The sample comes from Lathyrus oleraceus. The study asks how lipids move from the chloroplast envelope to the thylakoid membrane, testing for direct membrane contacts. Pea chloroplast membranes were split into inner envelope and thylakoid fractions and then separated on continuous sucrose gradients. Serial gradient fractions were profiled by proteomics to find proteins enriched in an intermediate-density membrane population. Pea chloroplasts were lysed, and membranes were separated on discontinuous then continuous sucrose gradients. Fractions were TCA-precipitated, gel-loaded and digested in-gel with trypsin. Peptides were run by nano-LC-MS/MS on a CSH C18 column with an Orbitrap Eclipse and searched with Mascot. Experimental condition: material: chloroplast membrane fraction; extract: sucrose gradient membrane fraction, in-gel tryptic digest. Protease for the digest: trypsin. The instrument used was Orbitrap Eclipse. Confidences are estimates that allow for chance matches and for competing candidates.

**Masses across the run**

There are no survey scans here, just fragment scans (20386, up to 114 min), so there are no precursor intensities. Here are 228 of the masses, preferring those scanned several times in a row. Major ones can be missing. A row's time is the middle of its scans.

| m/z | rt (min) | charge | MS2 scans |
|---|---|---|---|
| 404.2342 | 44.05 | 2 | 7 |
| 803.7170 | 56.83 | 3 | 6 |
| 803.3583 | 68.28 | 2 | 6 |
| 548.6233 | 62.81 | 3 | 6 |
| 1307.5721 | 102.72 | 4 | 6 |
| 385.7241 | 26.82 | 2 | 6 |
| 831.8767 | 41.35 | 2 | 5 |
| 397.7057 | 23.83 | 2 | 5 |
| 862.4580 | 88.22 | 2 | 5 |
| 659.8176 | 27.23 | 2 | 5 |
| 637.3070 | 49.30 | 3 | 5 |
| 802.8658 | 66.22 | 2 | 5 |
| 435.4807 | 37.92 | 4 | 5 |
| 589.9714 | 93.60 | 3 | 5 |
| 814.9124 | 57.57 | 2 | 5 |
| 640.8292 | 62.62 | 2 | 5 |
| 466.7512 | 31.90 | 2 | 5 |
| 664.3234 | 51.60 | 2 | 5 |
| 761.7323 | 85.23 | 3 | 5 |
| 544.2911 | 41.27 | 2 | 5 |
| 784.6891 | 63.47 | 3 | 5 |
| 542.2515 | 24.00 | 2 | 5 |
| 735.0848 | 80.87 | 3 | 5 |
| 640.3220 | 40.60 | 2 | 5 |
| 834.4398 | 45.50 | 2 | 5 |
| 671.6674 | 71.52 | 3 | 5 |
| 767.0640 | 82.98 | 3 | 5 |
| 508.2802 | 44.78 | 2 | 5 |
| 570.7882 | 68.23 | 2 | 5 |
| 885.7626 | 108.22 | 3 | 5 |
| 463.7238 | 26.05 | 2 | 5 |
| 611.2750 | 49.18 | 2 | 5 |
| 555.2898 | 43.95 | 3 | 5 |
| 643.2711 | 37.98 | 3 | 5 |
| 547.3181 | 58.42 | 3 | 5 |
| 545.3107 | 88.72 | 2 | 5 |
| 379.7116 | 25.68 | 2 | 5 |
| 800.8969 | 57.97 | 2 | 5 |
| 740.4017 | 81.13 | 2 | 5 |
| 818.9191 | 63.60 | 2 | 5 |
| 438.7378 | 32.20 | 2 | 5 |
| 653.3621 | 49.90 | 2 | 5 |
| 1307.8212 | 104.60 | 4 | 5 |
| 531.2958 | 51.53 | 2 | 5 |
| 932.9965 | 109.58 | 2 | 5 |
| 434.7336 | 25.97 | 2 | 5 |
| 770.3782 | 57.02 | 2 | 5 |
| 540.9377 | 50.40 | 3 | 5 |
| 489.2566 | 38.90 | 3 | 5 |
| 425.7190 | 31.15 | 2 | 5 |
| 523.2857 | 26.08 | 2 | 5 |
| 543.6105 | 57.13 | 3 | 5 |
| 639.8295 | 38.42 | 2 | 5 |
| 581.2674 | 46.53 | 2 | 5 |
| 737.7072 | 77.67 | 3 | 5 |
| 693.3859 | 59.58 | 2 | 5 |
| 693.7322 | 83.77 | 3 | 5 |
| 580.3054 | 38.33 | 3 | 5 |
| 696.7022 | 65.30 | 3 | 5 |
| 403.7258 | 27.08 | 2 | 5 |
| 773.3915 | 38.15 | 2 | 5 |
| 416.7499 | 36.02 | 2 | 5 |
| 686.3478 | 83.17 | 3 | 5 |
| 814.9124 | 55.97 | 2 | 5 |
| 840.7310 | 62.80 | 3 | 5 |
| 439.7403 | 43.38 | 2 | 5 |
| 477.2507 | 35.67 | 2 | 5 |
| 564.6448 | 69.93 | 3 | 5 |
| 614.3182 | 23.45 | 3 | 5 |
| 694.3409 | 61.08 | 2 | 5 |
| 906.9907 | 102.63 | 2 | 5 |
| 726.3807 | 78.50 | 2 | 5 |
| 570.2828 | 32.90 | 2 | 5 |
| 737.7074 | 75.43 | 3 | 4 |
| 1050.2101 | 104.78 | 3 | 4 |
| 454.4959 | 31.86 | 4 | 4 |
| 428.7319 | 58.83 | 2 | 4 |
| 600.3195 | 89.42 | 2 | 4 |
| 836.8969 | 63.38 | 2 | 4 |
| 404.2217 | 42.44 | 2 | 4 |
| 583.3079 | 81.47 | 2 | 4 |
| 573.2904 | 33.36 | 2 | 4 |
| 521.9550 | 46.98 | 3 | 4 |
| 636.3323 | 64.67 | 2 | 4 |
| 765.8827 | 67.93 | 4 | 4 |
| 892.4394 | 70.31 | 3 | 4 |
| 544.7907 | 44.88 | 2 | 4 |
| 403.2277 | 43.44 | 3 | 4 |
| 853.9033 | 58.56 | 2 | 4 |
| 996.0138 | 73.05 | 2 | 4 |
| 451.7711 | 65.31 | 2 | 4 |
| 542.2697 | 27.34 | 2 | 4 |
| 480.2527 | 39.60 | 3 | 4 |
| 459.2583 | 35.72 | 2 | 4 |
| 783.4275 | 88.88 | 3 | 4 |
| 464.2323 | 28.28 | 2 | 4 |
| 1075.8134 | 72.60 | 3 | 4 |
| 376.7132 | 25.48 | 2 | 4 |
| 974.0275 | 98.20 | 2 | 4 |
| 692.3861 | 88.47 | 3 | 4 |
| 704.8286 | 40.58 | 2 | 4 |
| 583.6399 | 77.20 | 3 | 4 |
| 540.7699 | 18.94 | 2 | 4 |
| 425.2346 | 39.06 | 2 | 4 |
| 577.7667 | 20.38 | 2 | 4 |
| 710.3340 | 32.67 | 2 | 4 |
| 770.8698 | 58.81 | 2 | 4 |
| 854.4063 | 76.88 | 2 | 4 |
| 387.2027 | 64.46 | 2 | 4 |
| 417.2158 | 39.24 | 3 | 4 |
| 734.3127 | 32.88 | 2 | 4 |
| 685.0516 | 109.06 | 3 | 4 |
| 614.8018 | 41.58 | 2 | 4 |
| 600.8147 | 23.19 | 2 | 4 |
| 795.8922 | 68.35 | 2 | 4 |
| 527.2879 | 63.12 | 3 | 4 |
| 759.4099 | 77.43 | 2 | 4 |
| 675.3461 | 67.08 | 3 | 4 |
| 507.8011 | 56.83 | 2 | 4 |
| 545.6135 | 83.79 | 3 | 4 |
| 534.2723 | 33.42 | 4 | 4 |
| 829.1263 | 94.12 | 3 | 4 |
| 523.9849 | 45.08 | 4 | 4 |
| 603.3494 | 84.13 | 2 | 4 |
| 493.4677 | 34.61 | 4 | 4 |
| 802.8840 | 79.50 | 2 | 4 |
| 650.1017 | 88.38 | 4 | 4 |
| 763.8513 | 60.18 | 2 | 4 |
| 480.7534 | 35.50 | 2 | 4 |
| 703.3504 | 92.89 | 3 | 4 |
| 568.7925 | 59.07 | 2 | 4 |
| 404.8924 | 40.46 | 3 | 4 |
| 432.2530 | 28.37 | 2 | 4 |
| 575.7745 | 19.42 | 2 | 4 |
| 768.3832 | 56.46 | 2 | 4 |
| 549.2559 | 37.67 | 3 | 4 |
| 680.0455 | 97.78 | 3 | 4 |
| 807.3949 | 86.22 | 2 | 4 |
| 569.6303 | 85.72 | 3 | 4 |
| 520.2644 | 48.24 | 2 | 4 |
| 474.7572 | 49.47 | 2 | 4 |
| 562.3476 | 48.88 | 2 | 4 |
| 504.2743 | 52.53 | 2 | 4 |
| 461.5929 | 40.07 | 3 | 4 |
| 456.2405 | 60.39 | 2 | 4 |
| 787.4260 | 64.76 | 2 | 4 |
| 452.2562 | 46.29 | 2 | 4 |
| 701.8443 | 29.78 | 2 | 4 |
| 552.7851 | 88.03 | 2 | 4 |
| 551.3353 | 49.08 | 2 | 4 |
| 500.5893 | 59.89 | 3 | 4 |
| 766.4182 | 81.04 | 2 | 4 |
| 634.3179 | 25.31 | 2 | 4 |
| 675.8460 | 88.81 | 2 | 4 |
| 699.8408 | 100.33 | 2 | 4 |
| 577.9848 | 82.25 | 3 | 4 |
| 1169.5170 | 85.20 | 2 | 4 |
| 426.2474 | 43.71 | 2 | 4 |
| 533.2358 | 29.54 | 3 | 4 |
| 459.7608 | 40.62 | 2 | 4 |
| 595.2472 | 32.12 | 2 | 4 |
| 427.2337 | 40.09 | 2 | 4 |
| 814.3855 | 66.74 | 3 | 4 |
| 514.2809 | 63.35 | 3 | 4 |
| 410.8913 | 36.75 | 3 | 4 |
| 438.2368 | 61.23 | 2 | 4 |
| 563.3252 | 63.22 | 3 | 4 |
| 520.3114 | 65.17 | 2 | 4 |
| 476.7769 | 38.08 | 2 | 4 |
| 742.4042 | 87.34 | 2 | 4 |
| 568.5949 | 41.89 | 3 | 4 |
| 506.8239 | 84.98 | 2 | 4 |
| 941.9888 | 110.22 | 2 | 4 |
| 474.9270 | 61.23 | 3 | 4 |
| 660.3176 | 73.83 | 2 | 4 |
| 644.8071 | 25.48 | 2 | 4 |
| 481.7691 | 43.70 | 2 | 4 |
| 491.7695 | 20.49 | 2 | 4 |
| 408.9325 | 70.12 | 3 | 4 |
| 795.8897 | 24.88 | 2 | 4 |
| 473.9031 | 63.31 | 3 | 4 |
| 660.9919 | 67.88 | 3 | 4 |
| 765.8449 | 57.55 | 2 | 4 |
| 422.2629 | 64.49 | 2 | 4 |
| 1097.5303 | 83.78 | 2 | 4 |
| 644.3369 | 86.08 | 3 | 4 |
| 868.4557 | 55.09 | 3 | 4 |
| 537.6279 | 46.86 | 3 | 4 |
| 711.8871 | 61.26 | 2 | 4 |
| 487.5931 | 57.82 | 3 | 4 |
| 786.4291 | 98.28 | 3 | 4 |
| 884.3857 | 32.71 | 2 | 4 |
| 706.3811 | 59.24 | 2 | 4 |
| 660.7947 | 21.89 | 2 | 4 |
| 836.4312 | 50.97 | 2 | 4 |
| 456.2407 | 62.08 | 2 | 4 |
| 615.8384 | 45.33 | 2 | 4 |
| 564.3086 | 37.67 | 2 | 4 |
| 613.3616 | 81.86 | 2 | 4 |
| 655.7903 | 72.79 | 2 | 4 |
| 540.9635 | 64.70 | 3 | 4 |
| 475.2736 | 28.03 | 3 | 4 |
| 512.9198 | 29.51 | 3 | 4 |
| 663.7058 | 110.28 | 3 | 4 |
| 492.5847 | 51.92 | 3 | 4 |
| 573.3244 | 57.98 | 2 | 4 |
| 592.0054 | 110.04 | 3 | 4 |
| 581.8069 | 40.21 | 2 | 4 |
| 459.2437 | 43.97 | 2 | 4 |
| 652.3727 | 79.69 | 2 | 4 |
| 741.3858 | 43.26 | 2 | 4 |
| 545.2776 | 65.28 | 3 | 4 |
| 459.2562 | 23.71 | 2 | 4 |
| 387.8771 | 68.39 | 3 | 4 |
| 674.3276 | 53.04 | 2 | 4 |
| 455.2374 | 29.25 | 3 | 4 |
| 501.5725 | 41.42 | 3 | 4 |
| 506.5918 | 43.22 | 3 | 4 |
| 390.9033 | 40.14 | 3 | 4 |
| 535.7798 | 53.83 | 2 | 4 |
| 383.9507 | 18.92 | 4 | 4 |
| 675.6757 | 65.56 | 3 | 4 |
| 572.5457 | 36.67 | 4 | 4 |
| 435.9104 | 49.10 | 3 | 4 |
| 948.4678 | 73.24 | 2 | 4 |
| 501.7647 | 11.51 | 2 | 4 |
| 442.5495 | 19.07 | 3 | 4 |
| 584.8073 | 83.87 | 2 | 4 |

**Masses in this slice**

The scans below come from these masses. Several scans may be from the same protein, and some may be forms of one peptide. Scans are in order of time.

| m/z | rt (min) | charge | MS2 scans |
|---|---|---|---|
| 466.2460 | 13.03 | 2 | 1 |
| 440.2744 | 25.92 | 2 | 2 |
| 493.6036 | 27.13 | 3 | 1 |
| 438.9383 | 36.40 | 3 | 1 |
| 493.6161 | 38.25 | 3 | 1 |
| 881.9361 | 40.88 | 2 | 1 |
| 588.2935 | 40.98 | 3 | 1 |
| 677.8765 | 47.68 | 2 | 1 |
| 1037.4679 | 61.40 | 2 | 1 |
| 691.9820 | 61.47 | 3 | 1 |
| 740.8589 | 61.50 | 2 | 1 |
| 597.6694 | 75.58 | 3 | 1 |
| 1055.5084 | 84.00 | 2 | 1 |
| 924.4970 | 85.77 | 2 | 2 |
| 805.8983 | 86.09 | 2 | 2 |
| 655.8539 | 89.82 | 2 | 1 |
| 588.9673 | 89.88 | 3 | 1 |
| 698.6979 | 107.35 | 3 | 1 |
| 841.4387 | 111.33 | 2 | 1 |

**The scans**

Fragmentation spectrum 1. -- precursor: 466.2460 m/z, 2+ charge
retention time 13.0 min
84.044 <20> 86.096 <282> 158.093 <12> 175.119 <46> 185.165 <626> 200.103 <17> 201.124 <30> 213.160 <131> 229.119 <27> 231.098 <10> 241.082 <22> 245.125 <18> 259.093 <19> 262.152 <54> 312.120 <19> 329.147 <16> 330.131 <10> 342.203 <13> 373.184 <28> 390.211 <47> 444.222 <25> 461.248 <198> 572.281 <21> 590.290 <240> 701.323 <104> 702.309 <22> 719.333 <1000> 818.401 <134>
Ion assignments:
  84.044 immonium E-H2O
  86.096 immonium L/I
  158.093 y1-NH3
  175.119 y1
  185.165 a2
  200.103 int(AQ)
  201.124 int(VE-CO)
  213.160 b2
  229.119 int(VE)
  231.098 int(EE-CO)
  241.082 int(EE-H2O)
  245.125 y2-NH3
  259.093 int(EE)
  262.152 y2
  312.120 int(EEA-H2O)
  329.147 int(EAQ)
  330.131 int(EEA)
  342.203 b3
  373.184 y3-NH3
  390.211 y3
  444.222 y4-NH3
  461.248 y4
  572.281 y5-H2O
  590.290 y5
  701.323 y6-H2O
  702.309 y6-NH3
  719.333 y6
  818.401 y7
Assignment: LVEEAQSR
Certainty: 99%
Lower-ranked matches: n/a

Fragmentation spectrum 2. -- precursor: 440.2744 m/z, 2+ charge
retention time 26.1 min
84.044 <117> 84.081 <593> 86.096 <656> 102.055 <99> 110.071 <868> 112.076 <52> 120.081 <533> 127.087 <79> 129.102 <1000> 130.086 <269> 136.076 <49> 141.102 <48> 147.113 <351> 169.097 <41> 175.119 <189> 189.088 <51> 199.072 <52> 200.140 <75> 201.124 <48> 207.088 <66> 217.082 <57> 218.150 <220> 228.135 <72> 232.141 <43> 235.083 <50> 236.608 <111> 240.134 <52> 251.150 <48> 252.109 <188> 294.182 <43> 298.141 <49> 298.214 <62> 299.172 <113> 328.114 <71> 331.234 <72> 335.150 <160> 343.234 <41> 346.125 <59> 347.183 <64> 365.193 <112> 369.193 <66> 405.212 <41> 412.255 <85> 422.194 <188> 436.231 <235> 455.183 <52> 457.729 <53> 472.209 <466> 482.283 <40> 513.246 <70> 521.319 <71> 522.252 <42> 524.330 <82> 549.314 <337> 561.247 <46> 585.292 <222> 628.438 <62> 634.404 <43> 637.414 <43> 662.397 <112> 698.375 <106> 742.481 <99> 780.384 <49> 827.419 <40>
Ion assignments:
  84.081 immonium K-NH3
  86.096 immonium L/I
  110.071 immonium H
  129.102 y1-H2O
  130.086 y1-NH3
  147.113 y1
  200.140 y2-H2O
  201.124 y2-NH3
  218.150 y2
  235.083 b2-NH3
  252.109 b2
  298.214 int(LAL)
  299.172 int(NLA)
  331.234 y3
  347.183 b3-H2O
  365.193 b3
  412.255 int(NLAL)
  436.231 b4
  521.319 a5
  549.314 b5
  628.438 y6
  634.404 a6
  662.397 b6
  742.481 y7
Assignment: HNLALLAK
Certainty: 99%
Lower-ranked matches: n/a
Likely co-fragmented peptide: FKESELIHC(+57.02)R (3+), giving y1 175.119, y2 335.150, b3 405.212, y3 472.209, y4 585.292, y5 698.375, y6 827.419

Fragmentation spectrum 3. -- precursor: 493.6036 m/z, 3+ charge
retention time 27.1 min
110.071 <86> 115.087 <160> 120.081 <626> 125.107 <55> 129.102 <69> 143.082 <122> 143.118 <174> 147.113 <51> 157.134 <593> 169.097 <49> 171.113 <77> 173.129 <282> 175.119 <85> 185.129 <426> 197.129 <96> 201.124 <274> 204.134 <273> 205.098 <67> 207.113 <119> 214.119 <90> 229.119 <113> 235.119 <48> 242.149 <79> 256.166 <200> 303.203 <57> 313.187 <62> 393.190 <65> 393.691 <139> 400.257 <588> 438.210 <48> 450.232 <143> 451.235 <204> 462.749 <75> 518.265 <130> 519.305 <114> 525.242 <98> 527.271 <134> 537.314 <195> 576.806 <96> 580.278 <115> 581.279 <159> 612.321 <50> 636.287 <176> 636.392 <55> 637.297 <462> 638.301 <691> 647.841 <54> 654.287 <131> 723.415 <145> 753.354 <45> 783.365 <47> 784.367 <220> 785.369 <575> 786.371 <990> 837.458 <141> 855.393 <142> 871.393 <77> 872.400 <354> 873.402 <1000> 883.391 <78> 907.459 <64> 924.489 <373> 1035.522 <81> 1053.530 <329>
Ion assignments:
  110.071 immonium H
  129.102 y1-H2O
  147.113 y1
  157.134 a2
  185.129 b2
  204.134 y2
  214.119 int(AAA)
  242.149 int(AAV)
  256.166 b3
  303.203 y3
  313.187 int(AAAV)
  400.257 y4
  438.210 int(NSVH)
  462.749 y9^2+
  518.265 y10-H2O^2+
  527.271 y10^2+
  537.314 y5
  576.806 y11^2+
  612.321 y12^2+
  647.841 y13^2+
  723.415 y7
  837.458 y8
  907.459 y9-NH3
  924.489 y9
  1035.522 y10-H2O
  1053.530 y10
Assignment: LAAAVESNSVHPVGK
Certainty: 99%
Lower-ranked matches: n/a

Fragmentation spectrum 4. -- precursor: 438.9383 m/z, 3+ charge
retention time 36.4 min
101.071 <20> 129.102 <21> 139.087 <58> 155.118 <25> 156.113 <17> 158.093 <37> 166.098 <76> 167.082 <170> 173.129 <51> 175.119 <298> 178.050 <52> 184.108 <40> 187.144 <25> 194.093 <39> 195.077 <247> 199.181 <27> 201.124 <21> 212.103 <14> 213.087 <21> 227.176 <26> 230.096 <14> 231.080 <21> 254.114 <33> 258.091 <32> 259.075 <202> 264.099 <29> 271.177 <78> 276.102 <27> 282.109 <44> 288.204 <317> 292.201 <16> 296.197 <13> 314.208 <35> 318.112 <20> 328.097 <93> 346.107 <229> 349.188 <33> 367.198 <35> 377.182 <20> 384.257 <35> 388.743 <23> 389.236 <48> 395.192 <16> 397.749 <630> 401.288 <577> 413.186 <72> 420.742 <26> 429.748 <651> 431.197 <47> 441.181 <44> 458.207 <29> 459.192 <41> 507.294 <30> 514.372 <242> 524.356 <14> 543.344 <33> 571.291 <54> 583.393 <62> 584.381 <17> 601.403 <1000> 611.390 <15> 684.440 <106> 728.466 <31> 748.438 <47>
Ion assignments:
  129.102 y1-H2O
  543.344 y5
  728.466 y7
Assignment: TGTLTIGKPVVTK
Certainty: 60%
Lower-ranked matches: another sequence or form - 40%
Likely co-fragmented peptide: QM(+15.99)SLLLR (2+), giving y1 175.119, b2 276.102, y2 288.204, y3 401.288, y4 514.372, y5 601.403, y6 748.438

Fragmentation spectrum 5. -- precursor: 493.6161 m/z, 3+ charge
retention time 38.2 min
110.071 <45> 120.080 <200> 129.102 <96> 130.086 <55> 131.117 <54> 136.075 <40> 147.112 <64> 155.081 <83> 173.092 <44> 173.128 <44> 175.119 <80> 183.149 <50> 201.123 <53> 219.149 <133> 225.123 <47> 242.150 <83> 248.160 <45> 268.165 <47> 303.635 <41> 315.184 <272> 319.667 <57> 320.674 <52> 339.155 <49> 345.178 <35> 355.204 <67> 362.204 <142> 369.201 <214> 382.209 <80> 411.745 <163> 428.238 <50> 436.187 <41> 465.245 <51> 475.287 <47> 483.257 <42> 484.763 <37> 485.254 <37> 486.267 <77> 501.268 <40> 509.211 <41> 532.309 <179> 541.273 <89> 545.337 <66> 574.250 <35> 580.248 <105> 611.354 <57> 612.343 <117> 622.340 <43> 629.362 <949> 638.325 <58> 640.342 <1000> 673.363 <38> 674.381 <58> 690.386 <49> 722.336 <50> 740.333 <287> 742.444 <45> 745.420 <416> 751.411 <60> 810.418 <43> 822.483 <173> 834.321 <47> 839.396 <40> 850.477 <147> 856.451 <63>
Ion assignments:
  129.102 y1-H2O
  130.086 y1-NH3
  147.112 y1
  155.081 int(PG)
  173.092 y3-NH3^2+
  173.128 a2
  201.123 b2
  248.160 y2
  268.165 int(GPL)
  315.184 y6^2+
  320.674 b6^2+
  345.178 y3-NH3
  362.204 y3
  369.201 b7^2+
  382.209 int(PGIN)
  475.287 y4
  483.257 int(PGINT)
  486.267 b4
  532.309 y5
  611.354 y6-H2O
  612.343 a6
  629.362 y6
  640.342 b6
  690.386 y13^2+
  742.444 y7
  822.483 a8
  850.477 b8
Assignment: VTREPGPLPGINTK
Certainty: 99%
Lower-ranked matches: n/a

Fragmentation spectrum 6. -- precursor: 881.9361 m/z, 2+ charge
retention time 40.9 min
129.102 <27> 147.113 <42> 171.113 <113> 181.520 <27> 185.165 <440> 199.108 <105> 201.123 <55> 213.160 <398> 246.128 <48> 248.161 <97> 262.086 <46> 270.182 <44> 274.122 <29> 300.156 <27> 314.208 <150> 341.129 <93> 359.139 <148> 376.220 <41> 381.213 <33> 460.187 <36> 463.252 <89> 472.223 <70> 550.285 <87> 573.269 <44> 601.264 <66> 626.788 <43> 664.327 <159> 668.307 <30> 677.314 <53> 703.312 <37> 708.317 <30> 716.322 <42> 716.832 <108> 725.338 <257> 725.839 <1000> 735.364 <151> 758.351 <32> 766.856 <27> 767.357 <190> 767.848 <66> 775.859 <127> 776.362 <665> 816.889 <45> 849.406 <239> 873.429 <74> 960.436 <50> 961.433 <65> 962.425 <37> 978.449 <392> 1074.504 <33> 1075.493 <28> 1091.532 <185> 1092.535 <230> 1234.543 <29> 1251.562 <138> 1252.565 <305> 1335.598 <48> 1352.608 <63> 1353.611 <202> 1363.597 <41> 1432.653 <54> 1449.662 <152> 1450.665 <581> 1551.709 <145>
Ion assignments:
  129.102 y1-H2O
  147.113 y1
  171.113 int(TP-CO)
  185.165 a2
  199.108 int(TP)
  201.123 int(VT)
  213.160 b2
  246.128 int(C(+57.02)I-CO)
  248.161 y2
  262.086 int(TC(+57.02))
  274.122 int(C(+57.02)I)
  300.156 int(TPT)
  314.208 b3
  341.129 int(PTC(+57.02)-H2O)
  359.139 int(PTC(+57.02))
  376.220 y3
  460.187 int(TPTC(+57.02))
  463.252 y4
  472.223 int(PTC(+57.02)I)
  550.285 y5
  601.264 int(PTC(+57.02)IE)
  664.327 y6
  725.338 y13^2+
  735.364 y7
  766.856 y14-H2O^2+
  775.859 y14^2+
  849.406 y8
  873.429 p-NH3^2+
  960.436 y9-H2O
  978.449 y9
  1074.504 y10-NH3
  1091.532 y10
  1092.535 y10 isotope
  1234.543 y11-NH3
  1251.562 y11
  1352.608 y12
  1449.662 y13
Assignment: IVTPTC(+57.02)IENANSSQTK
Certainty: 99%
Lower-ranked matches: n/a

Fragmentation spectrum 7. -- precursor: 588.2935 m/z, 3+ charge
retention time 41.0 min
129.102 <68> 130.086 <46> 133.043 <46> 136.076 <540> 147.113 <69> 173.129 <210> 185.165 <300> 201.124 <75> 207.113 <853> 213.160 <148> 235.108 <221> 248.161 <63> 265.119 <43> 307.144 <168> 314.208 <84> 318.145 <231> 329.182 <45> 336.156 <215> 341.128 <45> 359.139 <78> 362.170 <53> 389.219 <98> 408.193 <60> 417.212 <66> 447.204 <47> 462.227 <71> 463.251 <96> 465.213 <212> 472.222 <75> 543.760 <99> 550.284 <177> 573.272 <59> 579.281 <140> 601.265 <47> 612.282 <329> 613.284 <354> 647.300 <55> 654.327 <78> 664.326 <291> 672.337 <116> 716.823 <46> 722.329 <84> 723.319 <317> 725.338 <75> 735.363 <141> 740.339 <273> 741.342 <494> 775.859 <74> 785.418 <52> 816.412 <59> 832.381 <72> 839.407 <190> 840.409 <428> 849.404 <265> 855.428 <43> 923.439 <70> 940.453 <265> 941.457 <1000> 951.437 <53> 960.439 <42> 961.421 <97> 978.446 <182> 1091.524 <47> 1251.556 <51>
Same neutral mass as scan 6, in a different charge state and at about the same time. Recurring here: scan 6's y6, y7, y8, y9, y10, y11, y13^2+ and y14^2+.
Ion assignments:
  129.102 y1-H2O
  130.086 y1-NH3
  133.043 immonium C(cam)
  147.113 y1
  185.165 a2
  213.160 b2
  248.161 y2
  314.208 b3
  341.128 int(PTC(+57.02)-H2O)
  359.139 int(PTC(+57.02))
  463.251 y4
  472.222 int(PTC(+57.02)I)
  550.284 y5
  601.265 int(PTC(+57.02)IE)
  647.300 y6-NH3
  654.327 b6-H2O
  664.326 y6
  672.337 b6
  716.823 y13-NH3^2+
  725.338 y13^2+
  735.363 y7
  775.859 y14^2+
  785.418 b7
  832.381 y8-NH3
  849.404 y8
  960.439 y9-H2O
  961.421 y9-NH3
  978.446 y9
  1091.524 y10
  1251.556 y11
Assignment: IVTPTC(+57.02)IENANSSQTK
Certainty: 99%
Lower-ranked matches: n/a
Likely co-fragmented peptide: AYTVQFGTC(+57.02)K (2+), giving b2 235.108, y2 307.144, b3 336.156, y3 408.193, y4 465.213, y5 612.282, y6 740.339, y7 839.407, y8 940.453

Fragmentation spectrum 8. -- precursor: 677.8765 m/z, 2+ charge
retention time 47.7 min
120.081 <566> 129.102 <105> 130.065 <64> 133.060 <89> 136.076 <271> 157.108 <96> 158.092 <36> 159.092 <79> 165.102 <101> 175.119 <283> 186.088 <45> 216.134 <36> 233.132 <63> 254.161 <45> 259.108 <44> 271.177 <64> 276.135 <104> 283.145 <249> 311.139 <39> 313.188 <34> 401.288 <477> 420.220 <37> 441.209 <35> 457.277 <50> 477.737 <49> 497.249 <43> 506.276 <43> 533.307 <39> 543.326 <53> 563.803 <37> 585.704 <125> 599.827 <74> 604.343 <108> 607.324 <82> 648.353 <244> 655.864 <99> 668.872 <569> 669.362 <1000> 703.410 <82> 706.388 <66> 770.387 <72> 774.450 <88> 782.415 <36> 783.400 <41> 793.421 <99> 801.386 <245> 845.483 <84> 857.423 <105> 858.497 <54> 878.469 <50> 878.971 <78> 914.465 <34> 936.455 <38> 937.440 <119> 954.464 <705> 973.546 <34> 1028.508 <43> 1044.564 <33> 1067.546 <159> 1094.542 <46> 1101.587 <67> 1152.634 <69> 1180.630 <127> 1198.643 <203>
Ion assignments:
  157.108 y1-H2O
  158.092 y1-NH3
  175.119 y1
  254.161 b2
  271.177 y2-NH3
  401.288 y3
  420.220 b9^2+
  477.737 b10^2+
  497.249 b5
  599.827 y12^2+
  668.872 p-H2O^2+
  669.362 p-NH3^2+
  782.415 b8
  858.497 y8
  936.455 b10-H2O
  937.440 b10-NH3
  954.464 b10
  1044.564 y10
  1067.546 b11
  1101.587 y11
  1152.634 a12
  1180.630 b12
  1198.643 y12
Assignment: RPGGETAIGDIIR
Certainty: 99%
Lower-ranked matches: n/a
Likely co-fragmented peptide: FQPSKPSTNAQAAVALTSGR (3+), giving b2 276.135, y5 533.307, y6 604.343, y7 703.410, y8 774.450, y9 845.483, y10 973.546

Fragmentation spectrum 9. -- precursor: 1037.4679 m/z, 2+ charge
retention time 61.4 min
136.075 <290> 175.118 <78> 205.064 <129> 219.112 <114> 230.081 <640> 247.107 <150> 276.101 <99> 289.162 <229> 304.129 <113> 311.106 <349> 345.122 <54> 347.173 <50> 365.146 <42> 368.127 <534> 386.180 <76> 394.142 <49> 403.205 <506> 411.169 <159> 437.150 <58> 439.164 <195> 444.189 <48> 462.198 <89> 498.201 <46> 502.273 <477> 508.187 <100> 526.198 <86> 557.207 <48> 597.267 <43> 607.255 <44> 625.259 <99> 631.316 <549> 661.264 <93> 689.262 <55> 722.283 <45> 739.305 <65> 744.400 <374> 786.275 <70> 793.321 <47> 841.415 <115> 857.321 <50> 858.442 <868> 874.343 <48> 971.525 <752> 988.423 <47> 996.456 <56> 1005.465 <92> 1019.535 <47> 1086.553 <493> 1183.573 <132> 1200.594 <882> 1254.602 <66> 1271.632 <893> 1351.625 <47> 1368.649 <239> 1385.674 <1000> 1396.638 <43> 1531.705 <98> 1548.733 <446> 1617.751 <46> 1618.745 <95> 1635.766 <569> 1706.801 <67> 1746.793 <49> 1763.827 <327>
Ion assignments:
  136.075 immonium Y
  175.118 y1
  205.064 int(M(+15.99)G)
  247.107 b2-CH4SO
  276.101 int(M(+15.99)GA)
  289.162 y3
  304.129 b3-CH4SO
  311.106 b2
  365.146 int(SYN)
  368.127 b3
  386.180 y4-NH3
  403.205 y4
  411.169 a4
  439.164 b4
  462.198 b5-CH4SO
  498.201 a5
  502.273 y5
  508.187 b5-H2O
  526.198 b5
  625.259 b6-CH4SO
  631.316 y6
  661.264 a6
  689.262 b6
  739.305 b7-CH4SO
  744.400 y7
  786.275 b7-NH3
  841.415 y8-NH3
  857.321 b8-NH3
  858.442 y8
  874.343 b8
  971.525 y9
  1005.465 p-CH4SO^2+
  1086.553 y10
  1183.573 y11-NH3
  1200.594 y11
  1254.602 y12-NH3
  1271.632 y12
  1368.649 y13-NH3
  1385.674 y13
  1531.705 y14-NH3
  1548.733 y14
  1617.751 y15-H2O
  1618.745 y15-NH3
  1635.766 y15
  1706.801 y16
  1746.793 y17-NH3
  1763.827 y17
Assignment: YM(+15.99)GASYNANDINLEVNGGR
Certainty: 99%
Lower-ranked matches: n/a

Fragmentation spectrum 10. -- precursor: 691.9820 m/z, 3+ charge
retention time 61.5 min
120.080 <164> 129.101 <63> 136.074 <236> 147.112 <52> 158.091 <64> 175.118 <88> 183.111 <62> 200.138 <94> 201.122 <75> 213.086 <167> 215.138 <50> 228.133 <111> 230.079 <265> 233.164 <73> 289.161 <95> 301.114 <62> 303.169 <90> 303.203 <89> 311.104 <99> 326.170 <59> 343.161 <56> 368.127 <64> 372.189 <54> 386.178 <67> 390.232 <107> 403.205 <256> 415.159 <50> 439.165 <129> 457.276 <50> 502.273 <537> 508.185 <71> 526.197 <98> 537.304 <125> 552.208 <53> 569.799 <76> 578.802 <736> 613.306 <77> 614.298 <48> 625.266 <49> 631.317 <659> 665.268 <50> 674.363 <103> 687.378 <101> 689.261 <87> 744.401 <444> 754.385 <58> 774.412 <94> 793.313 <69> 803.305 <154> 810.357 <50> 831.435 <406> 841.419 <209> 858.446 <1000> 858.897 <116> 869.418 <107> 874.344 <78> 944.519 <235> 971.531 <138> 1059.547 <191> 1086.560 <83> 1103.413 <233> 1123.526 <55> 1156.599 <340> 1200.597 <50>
Same neutral mass as scan 9, at another charge and at about the same time. Shared peaks include scan 9's y4, y5, y6, y7, y8, y9, y10 and y11.
Ion assignments:
  136.074 immonium Y
  158.091 y1-NH3
  175.118 y1
  200.138 int(IN-CO)
  228.133 int(IN)
  230.079 int(ND)
  289.161 y3
  301.114 int(AND)
  311.104 b2
  343.161 int(NDI)
  368.127 b3
  386.178 y4-NH3
  403.205 y4
  415.159 int(NAND)
  439.165 b4
  502.273 y5
  508.185 b5-H2O
  526.197 b5
  613.306 y6-H2O
  625.266 b6-CH4SO
  631.317 y6
  689.261 b6
  744.401 y7
  803.305 b7
  841.419 y8-NH3
  858.446 y8
  874.344 b8
  971.531 y9
  1086.560 y10
  1103.413 b10
  1200.597 y11
Assignment: YM(+15.99)GASYNANDINLEVNGGR
Certainty: 99%
Lower-ranked matches: n/a

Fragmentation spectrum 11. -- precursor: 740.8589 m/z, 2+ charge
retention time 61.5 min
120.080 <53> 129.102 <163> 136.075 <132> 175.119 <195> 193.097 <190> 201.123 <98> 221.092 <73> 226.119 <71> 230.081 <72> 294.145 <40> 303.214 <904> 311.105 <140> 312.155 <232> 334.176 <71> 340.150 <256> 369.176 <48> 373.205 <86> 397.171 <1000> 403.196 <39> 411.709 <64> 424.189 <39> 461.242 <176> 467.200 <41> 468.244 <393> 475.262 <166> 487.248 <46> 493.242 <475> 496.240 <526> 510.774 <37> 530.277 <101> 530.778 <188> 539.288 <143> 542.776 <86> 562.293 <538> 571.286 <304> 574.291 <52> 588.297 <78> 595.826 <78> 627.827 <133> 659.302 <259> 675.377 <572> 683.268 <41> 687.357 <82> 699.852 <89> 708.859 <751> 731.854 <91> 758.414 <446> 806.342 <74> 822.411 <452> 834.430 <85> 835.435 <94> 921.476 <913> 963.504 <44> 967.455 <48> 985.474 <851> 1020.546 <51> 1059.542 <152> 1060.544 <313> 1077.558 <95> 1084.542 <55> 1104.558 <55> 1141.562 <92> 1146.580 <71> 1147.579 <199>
Ion assignments:
  136.075 immonium Y
  175.119 y1
  201.123 int(LS)
  303.214 y2
  311.105 int(YM(+15.99))
  312.155 a3
  340.150 b3
  369.176 a4
  397.171 b4
  403.196 y7-NH3^2+
  411.709 y7^2+
  424.189 int(YM(+15.99)L)
  461.242 y8-CH4SO^2+
  468.244 a5
  475.262 y4
  493.242 y8^2+
  496.240 b5
  510.774 y9-CH4SO^2+
  539.288 y10-CH4SO^2+
  542.776 y9^2+
  562.293 y5
  571.286 y10^2+
  595.826 y11-CH4SO^2+
  627.827 y11^2+
  659.302 b6
  675.377 y6
  708.859 p-CH4SO^2+
  731.854 p-H2O^2+
  758.414 y7-CH4SO
  806.342 b7
  822.411 y7
  921.476 y8-CH4SO
  985.474 y8
  1020.546 y9-CH4SO
  1084.542 y9
  1141.562 y10
Assignment: (-17.03)-QDIGVYM(+15.99)LSGDKR
Certainty: 99%
Lower-ranked matches: n/a
Likely co-fragmented peptide: GYISPQFVTNPEK (2+), giving b2 221.092, b3 334.176, y3 373.205, y4 487.248, y5 588.297, y7 834.430, y9 1059.542, y10 1146.580

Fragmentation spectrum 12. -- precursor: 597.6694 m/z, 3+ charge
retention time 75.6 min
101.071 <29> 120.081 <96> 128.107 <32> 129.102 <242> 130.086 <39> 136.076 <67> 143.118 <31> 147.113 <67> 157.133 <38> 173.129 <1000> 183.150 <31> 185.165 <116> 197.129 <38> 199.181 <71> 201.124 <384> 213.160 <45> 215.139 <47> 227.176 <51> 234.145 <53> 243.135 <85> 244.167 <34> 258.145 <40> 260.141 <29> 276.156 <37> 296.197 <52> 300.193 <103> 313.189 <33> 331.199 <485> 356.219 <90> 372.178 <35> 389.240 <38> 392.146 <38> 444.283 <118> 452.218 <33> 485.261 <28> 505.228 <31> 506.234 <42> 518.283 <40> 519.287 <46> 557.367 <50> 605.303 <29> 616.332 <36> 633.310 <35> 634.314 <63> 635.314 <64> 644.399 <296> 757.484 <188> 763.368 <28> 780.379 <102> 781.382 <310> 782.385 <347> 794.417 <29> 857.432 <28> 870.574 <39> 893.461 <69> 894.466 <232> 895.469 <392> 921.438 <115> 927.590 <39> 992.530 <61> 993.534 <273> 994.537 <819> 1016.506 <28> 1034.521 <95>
Ion assignments:
  129.102 y1-H2O
  130.086 y1-NH3
  147.113 y1
  234.145 y2
  296.197 b3-NH3
  313.189 y3-H2O
  331.199 y3
  444.283 y4
  452.218 b9-H2O^2+
  557.367 y5
  616.332 b6
  644.399 y6
  757.484 y7
  763.368 b7
  870.574 y8
  921.438 b9
  927.590 y9
  1016.506 b10-H2O
  1034.521 b10
Assignment: IKATSDM(+15.99)TGLLSILPSK
Certainty: 99%
Lower-ranked matches: n/a

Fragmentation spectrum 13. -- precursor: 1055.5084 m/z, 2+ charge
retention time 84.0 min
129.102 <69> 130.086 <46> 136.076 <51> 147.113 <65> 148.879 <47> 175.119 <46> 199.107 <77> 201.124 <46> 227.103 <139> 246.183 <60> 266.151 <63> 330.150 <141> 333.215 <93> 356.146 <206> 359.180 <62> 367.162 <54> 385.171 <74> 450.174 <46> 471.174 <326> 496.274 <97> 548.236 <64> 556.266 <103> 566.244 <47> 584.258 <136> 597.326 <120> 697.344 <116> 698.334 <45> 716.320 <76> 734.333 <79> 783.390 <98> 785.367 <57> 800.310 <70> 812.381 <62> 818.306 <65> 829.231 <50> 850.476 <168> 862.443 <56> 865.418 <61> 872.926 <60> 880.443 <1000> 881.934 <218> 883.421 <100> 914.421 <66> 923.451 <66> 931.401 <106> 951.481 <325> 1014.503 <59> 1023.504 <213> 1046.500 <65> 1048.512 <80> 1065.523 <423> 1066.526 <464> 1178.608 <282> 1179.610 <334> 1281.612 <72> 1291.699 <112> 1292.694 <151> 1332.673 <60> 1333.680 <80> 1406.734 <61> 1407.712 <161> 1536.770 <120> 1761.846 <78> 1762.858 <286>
Ion assignments: -
Assignment: unidentified
Part of the spectrum fits: ISM(+15.99)PEEDLLNAPGETYSVK (2+), giving y1 147.113, b2 201.124, y2 246.183, y3 333.215, y4 496.274, y5 597.326, y7 783.390, y8 880.443, y9 951.481, y10 1065.523, y11 1178.608, y16 1761.846

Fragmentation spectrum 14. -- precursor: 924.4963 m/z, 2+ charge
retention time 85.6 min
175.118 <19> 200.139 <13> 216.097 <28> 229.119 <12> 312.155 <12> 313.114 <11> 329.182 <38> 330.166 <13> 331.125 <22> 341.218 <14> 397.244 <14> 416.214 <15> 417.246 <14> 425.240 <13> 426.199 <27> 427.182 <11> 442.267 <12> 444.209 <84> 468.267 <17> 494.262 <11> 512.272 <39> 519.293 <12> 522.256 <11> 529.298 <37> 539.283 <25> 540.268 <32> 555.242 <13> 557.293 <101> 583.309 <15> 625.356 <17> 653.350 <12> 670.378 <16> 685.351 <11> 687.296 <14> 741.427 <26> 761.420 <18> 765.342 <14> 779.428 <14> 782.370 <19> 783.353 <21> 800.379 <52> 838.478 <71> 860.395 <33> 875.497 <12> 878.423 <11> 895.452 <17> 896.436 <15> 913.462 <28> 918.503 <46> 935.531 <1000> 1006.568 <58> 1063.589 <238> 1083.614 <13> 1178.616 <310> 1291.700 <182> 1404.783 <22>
Ion assignments:
  175.118 y1
  216.097 int(TN)
  229.119 b2
  312.155 b3-H2O
  313.114 int(DTN-H2O)
  329.182 int(TNL)
  330.166 b3
  331.125 int(DTN)
  341.218 int(NLI)
  416.214 a4
  417.246 y3
  426.199 b4-H2O
  427.182 b4-NH3
  442.267 int(TNLI)
  444.209 b4
  468.267 y8^2+
  519.293 int(PPPNI)
  529.298 a5
  539.283 b5-H2O
  540.268 b5-NH3
  557.293 b5
  653.350 b6-NH3
  670.378 b6
  741.427 y6
  838.478 y7
  895.452 b9-H2O
  896.436 b9-NH3
  913.462 b9
  918.503 y8-NH3
  935.531 y8
  1006.568 y9
  1063.589 y10
  1178.616 y11
  1291.700 y12
  1404.783 y13
Assignment: LDTNLIDGAPPPNILER
Certainty: 99%
Lower-ranked matches: n/a

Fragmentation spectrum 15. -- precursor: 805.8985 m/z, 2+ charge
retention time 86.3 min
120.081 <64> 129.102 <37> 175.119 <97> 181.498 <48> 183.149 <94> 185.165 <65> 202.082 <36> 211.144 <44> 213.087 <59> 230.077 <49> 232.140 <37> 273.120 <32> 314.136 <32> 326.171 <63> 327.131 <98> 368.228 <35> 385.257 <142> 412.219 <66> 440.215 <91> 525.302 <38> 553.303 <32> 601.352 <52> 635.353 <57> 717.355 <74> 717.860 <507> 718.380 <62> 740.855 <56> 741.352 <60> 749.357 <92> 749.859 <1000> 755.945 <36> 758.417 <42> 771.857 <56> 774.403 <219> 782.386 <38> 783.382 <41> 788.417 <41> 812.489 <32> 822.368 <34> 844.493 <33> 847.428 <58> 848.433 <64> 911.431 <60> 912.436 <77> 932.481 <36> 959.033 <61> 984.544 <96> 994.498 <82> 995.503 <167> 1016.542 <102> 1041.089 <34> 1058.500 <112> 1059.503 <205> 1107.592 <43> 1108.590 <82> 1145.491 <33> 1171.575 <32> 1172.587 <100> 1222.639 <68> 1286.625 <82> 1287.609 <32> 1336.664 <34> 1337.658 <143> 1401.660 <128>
Ion assignments: -
Assignment: no reliable match

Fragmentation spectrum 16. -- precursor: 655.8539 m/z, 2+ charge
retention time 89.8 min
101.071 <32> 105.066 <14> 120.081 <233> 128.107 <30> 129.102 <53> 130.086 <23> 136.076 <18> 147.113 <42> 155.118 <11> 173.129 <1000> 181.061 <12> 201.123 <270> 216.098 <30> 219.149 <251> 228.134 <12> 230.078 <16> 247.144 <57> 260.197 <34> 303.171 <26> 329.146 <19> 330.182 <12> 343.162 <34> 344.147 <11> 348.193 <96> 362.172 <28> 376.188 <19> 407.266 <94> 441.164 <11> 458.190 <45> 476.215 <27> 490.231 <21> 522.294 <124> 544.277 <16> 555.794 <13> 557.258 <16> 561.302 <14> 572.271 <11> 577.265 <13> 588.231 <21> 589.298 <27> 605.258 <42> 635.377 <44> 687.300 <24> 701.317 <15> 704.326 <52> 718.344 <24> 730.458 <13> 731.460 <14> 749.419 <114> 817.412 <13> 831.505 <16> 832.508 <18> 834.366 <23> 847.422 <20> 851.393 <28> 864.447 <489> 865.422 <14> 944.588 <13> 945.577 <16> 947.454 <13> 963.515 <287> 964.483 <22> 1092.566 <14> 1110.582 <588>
Ion assignments:
  120.081 immonium F
  129.102 y1-H2O
  130.086 y1-NH3
  147.113 y1
  173.129 a2
  201.123 b2
  219.149 int(VF-CO)
  228.134 int(NI)
  230.078 int(DN)
  247.144 int(VF)
  260.197 y2
  329.146 int(VDN)
  330.182 b3-H2O
  343.162 int(DNI)
  348.193 b3
  362.172 int(FVD)
  376.188 int(IDF)
  407.266 y3
  458.190 int(DNID)
  476.215 int(FVDN)
  490.231 int(NIDF)
  522.294 y4
  544.277 b5-H2O
  555.794 y9^2+
  635.377 y5
  749.419 y6
  847.422 y7-NH3
  864.447 y7
  963.515 y8
  1092.566 y9-H2O
  1110.582 y9
Assignment: TVFVDNIDFLK
Certainty: 99%
Lower-ranked matches: n/a

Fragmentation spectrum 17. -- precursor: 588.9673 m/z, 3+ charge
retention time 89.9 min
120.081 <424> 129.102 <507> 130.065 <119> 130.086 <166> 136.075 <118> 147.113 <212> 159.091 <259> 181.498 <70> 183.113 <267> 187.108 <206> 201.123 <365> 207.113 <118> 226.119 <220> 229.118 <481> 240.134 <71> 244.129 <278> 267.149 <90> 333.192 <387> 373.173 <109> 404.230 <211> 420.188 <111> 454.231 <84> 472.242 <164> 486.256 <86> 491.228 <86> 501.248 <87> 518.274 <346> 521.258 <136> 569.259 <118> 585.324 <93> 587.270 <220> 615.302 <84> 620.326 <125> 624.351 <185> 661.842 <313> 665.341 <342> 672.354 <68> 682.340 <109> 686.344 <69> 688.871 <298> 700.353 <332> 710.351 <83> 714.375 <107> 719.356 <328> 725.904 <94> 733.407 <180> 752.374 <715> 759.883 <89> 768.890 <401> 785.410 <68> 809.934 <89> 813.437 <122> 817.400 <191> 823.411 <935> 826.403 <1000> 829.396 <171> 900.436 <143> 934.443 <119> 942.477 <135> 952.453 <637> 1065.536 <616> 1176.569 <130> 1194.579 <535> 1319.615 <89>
Ion assignments:
  120.081 immonium F
  129.102 y1-H2O
  130.086 y1-NH3
  147.113 y1
  159.091 immonium W
  201.123 a2
  229.118 b2
  244.129 int(DK)
  333.192 y2
  373.173 int(DKE)
  404.230 y3
  420.188 int(ASFN)
  472.242 int(VDKE)
  486.256 int(DKEL)
  501.248 y4-NH3
  518.274 y4
  615.302 b11-H2O^2+
  661.842 y11^2+
  665.341 y5
  672.354 a6
  682.340 b6-H2O
  700.353 b6
  710.351 y12-H2O^2+
  719.356 y12^2+
  752.374 y6
  759.883 y13-H2O^2+
  768.890 y13^2+
  813.437 b7
  817.400 y14-H2O^2+
  823.411 y7
  826.403 y14^2+
  934.443 y8-H2O
  942.477 b8
  952.453 y8
  1065.536 y9
  1176.569 y10-H2O
  1194.579 y10
Assignment: IDVDKELEASFNAWK
Certainty: 99%
Lower-ranked matches: n/a

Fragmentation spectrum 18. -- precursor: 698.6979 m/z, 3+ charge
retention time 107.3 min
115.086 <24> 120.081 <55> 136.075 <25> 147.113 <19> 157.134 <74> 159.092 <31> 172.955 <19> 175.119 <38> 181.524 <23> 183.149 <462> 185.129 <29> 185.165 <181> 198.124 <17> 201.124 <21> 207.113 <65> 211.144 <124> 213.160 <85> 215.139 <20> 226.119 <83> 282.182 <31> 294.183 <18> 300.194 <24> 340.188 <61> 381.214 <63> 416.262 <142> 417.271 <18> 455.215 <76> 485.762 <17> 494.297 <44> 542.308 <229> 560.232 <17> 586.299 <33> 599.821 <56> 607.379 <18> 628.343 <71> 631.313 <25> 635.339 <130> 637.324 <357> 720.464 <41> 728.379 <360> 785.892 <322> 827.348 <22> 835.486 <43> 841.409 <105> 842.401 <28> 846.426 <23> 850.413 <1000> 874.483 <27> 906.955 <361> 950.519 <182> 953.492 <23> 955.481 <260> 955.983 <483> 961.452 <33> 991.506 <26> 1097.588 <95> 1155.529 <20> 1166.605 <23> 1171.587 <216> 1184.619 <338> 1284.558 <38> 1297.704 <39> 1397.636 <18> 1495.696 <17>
Ion assignments:
  157.134 a2
  159.092 immonium W
  175.119 y1
  183.149 int(PI-CO)
  185.129 b2
  211.144 int(PI)
  282.182 b3
  340.188 int(PIE)
  416.262 y4
  455.215 int(PIED)
  485.762 y8^2+
  542.308 y9^2+
  599.821 y10^2+
  628.343 y6
  635.339 y11^2+
  637.324 y16^3+
  728.379 y12^2+
  785.892 y13^2+
  841.409 y14-H2O^2+
  850.413 y14^2+
  906.955 y15^2+
  953.492 y8-NH3
  955.481 y16^2+
  955.983 y16^2+ isotope
Assignment: LAPIEDWADLWRPDLAGR
Certainty: 99%
Lower-ranked matches: n/a

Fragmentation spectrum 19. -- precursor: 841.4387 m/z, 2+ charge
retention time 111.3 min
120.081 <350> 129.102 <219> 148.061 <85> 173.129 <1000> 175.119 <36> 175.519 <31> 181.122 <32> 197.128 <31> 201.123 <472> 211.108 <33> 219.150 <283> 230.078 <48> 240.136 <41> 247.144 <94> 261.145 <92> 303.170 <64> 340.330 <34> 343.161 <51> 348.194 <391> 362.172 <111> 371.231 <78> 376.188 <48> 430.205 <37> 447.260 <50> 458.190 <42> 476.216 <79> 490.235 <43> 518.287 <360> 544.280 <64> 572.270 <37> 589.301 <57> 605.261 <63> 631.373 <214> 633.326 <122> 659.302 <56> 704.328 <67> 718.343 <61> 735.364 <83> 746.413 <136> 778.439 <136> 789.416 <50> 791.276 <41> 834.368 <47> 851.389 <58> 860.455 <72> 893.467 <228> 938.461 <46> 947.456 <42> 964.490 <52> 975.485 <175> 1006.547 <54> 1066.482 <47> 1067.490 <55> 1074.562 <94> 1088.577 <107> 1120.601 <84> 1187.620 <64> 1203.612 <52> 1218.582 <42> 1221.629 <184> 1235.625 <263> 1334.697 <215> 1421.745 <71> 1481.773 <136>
Compared with scan 16, this peptide measures about 371.17 Da heavier. Recurring here: scan 16's b2 and b3. Shifted by that mass: that scan's y1 to 518.287 (y4 here), y2 to 631.373 (y5 here), y3 to 778.439 (y6 here), y4 to 893.467 (y7 here), y5 to 1006.547 (y8 here).
Ion assignments:
  120.081 immonium F
  148.061 y1
  173.129 a2
  201.123 b2
  219.150 int(VF-CO)
  230.078 int(DN)
  247.144 int(VF)
  261.145 y2
  343.161 int(DNI)
  348.194 b3
  362.172 int(FVD)
  371.231 int(LKE)
  376.188 int(IDF)
  447.260 b4
  458.190 int(DNID)
  476.216 int(FVDN)
  490.235 int(NIDF)
  518.287 y4
  544.280 b5-H2O
  631.373 y5
  659.302 b6-NH3
  778.439 y6
  789.416 b7
  893.467 y7
  1006.547 y8
  1120.601 y9
  1218.582 y10-NH3
  1235.625 y10
  1334.697 y11
  1421.745 b12
  1481.773 y12
Assignment: TVFVDNIDFLKELE
Certainty: 99%
Lower-ranked matches: n/a

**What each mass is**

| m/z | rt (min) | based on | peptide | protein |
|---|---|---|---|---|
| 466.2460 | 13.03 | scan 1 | LVEEAQSR | Polyamine N-acetyltransferase 1 (A0A9D4VMG0) |
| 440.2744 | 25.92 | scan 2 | HNLALLAK | Uncharacterized protein (A0A9D5AUG2) |
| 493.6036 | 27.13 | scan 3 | LAAAVESNSVHPVGK | Polyamine N-acetyltransferase 1 (A0A9D4VMG0) |
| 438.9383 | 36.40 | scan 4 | TGTLTIGKPVVTK (uncertain) | Polyamine N-acetyltransferase 1 (A0A9D4VMG0), if the peptide is right |
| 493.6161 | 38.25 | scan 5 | VTREPGPLPGINTK | Lactoylglutathione lyase (A0A9D4VGR2) |
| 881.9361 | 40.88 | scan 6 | IVTPTC(+57.02)IENANSSQTK | Polyamine N-acetyltransferase 1 (A0A9D4VMG0) |
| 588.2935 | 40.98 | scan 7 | IVTPTC(+57.02)IENANSSQTK | Polyamine N-acetyltransferase 1 (A0A9D4VMG0) |
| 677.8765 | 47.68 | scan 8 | RPGGETAIGDIIR | Polyamine N-acetyltransferase 1 (A0A9D4VMG0) |
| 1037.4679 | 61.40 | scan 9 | YM(+15.99)GASYNANDINLEVNGGR | Uncharacterized protein (A0A9D5AUG2) |
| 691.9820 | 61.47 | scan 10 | YM(+15.99)GASYNANDINLEVNGGR | Uncharacterized protein (A0A9D5AUG2) |
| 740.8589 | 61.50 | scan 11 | (-17.03)-QDIGVYM(+15.99)LSGDKR | Polyamine N-acetyltransferase 1 (A0A9D4VMG0) |
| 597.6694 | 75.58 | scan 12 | IKATSDM(+15.99)TGLLSILPSK | Polyamine N-acetyltransferase 1 (A0A9D4VMG0) |
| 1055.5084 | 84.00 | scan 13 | not assigned | - |
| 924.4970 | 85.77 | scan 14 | LDTNLIDGAPPPNILER | Uncharacterized protein (A0A9D5AUG2) |
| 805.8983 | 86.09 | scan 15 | not assigned | - |
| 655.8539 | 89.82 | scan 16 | TVFVDNIDFLK | Lactoylglutathione lyase (A0A9D4VGR2) |
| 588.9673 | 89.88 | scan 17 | IDVDKELEASFNAWK | Uncharacterized protein (A0A9D5AUG2) |
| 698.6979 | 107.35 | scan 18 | LAPIEDWADLWRPDLAGR | Uncharacterized protein (A0A9D5AUG2) |
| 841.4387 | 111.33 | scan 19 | TVFVDNIDFLKELE | Lactoylglutathione lyase (A0A9D4VGR2) |

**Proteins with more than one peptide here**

- Scans 1, 3, 6, 7, 8, 11 and 12: 6 peptides of Polyamine N-acetyltransferase 1 (KIW84_072501, A0A9D4VMG0). These scans cover residues 355-371, 458-478, 600-615, 627-641 and 740-752 of its 941 residues. Scan 4 may belong here too.
- Scans 2, 9, 10, 14, 17 and 18: 5 peptides of Uncharacterized protein (KIW84_043268, A0A9D5AUG2). These scans cover residues 137-151, 300-317, 334-352, 357-364 and 490-506 of its 551 residues.
- Scans 5, 16 and 19: 3 peptides of Lactoylglutathione lyase (KIW84_070442, A0A9D4VGR2). These scans cover residues 302-315 and 327-340 of its 340 residues.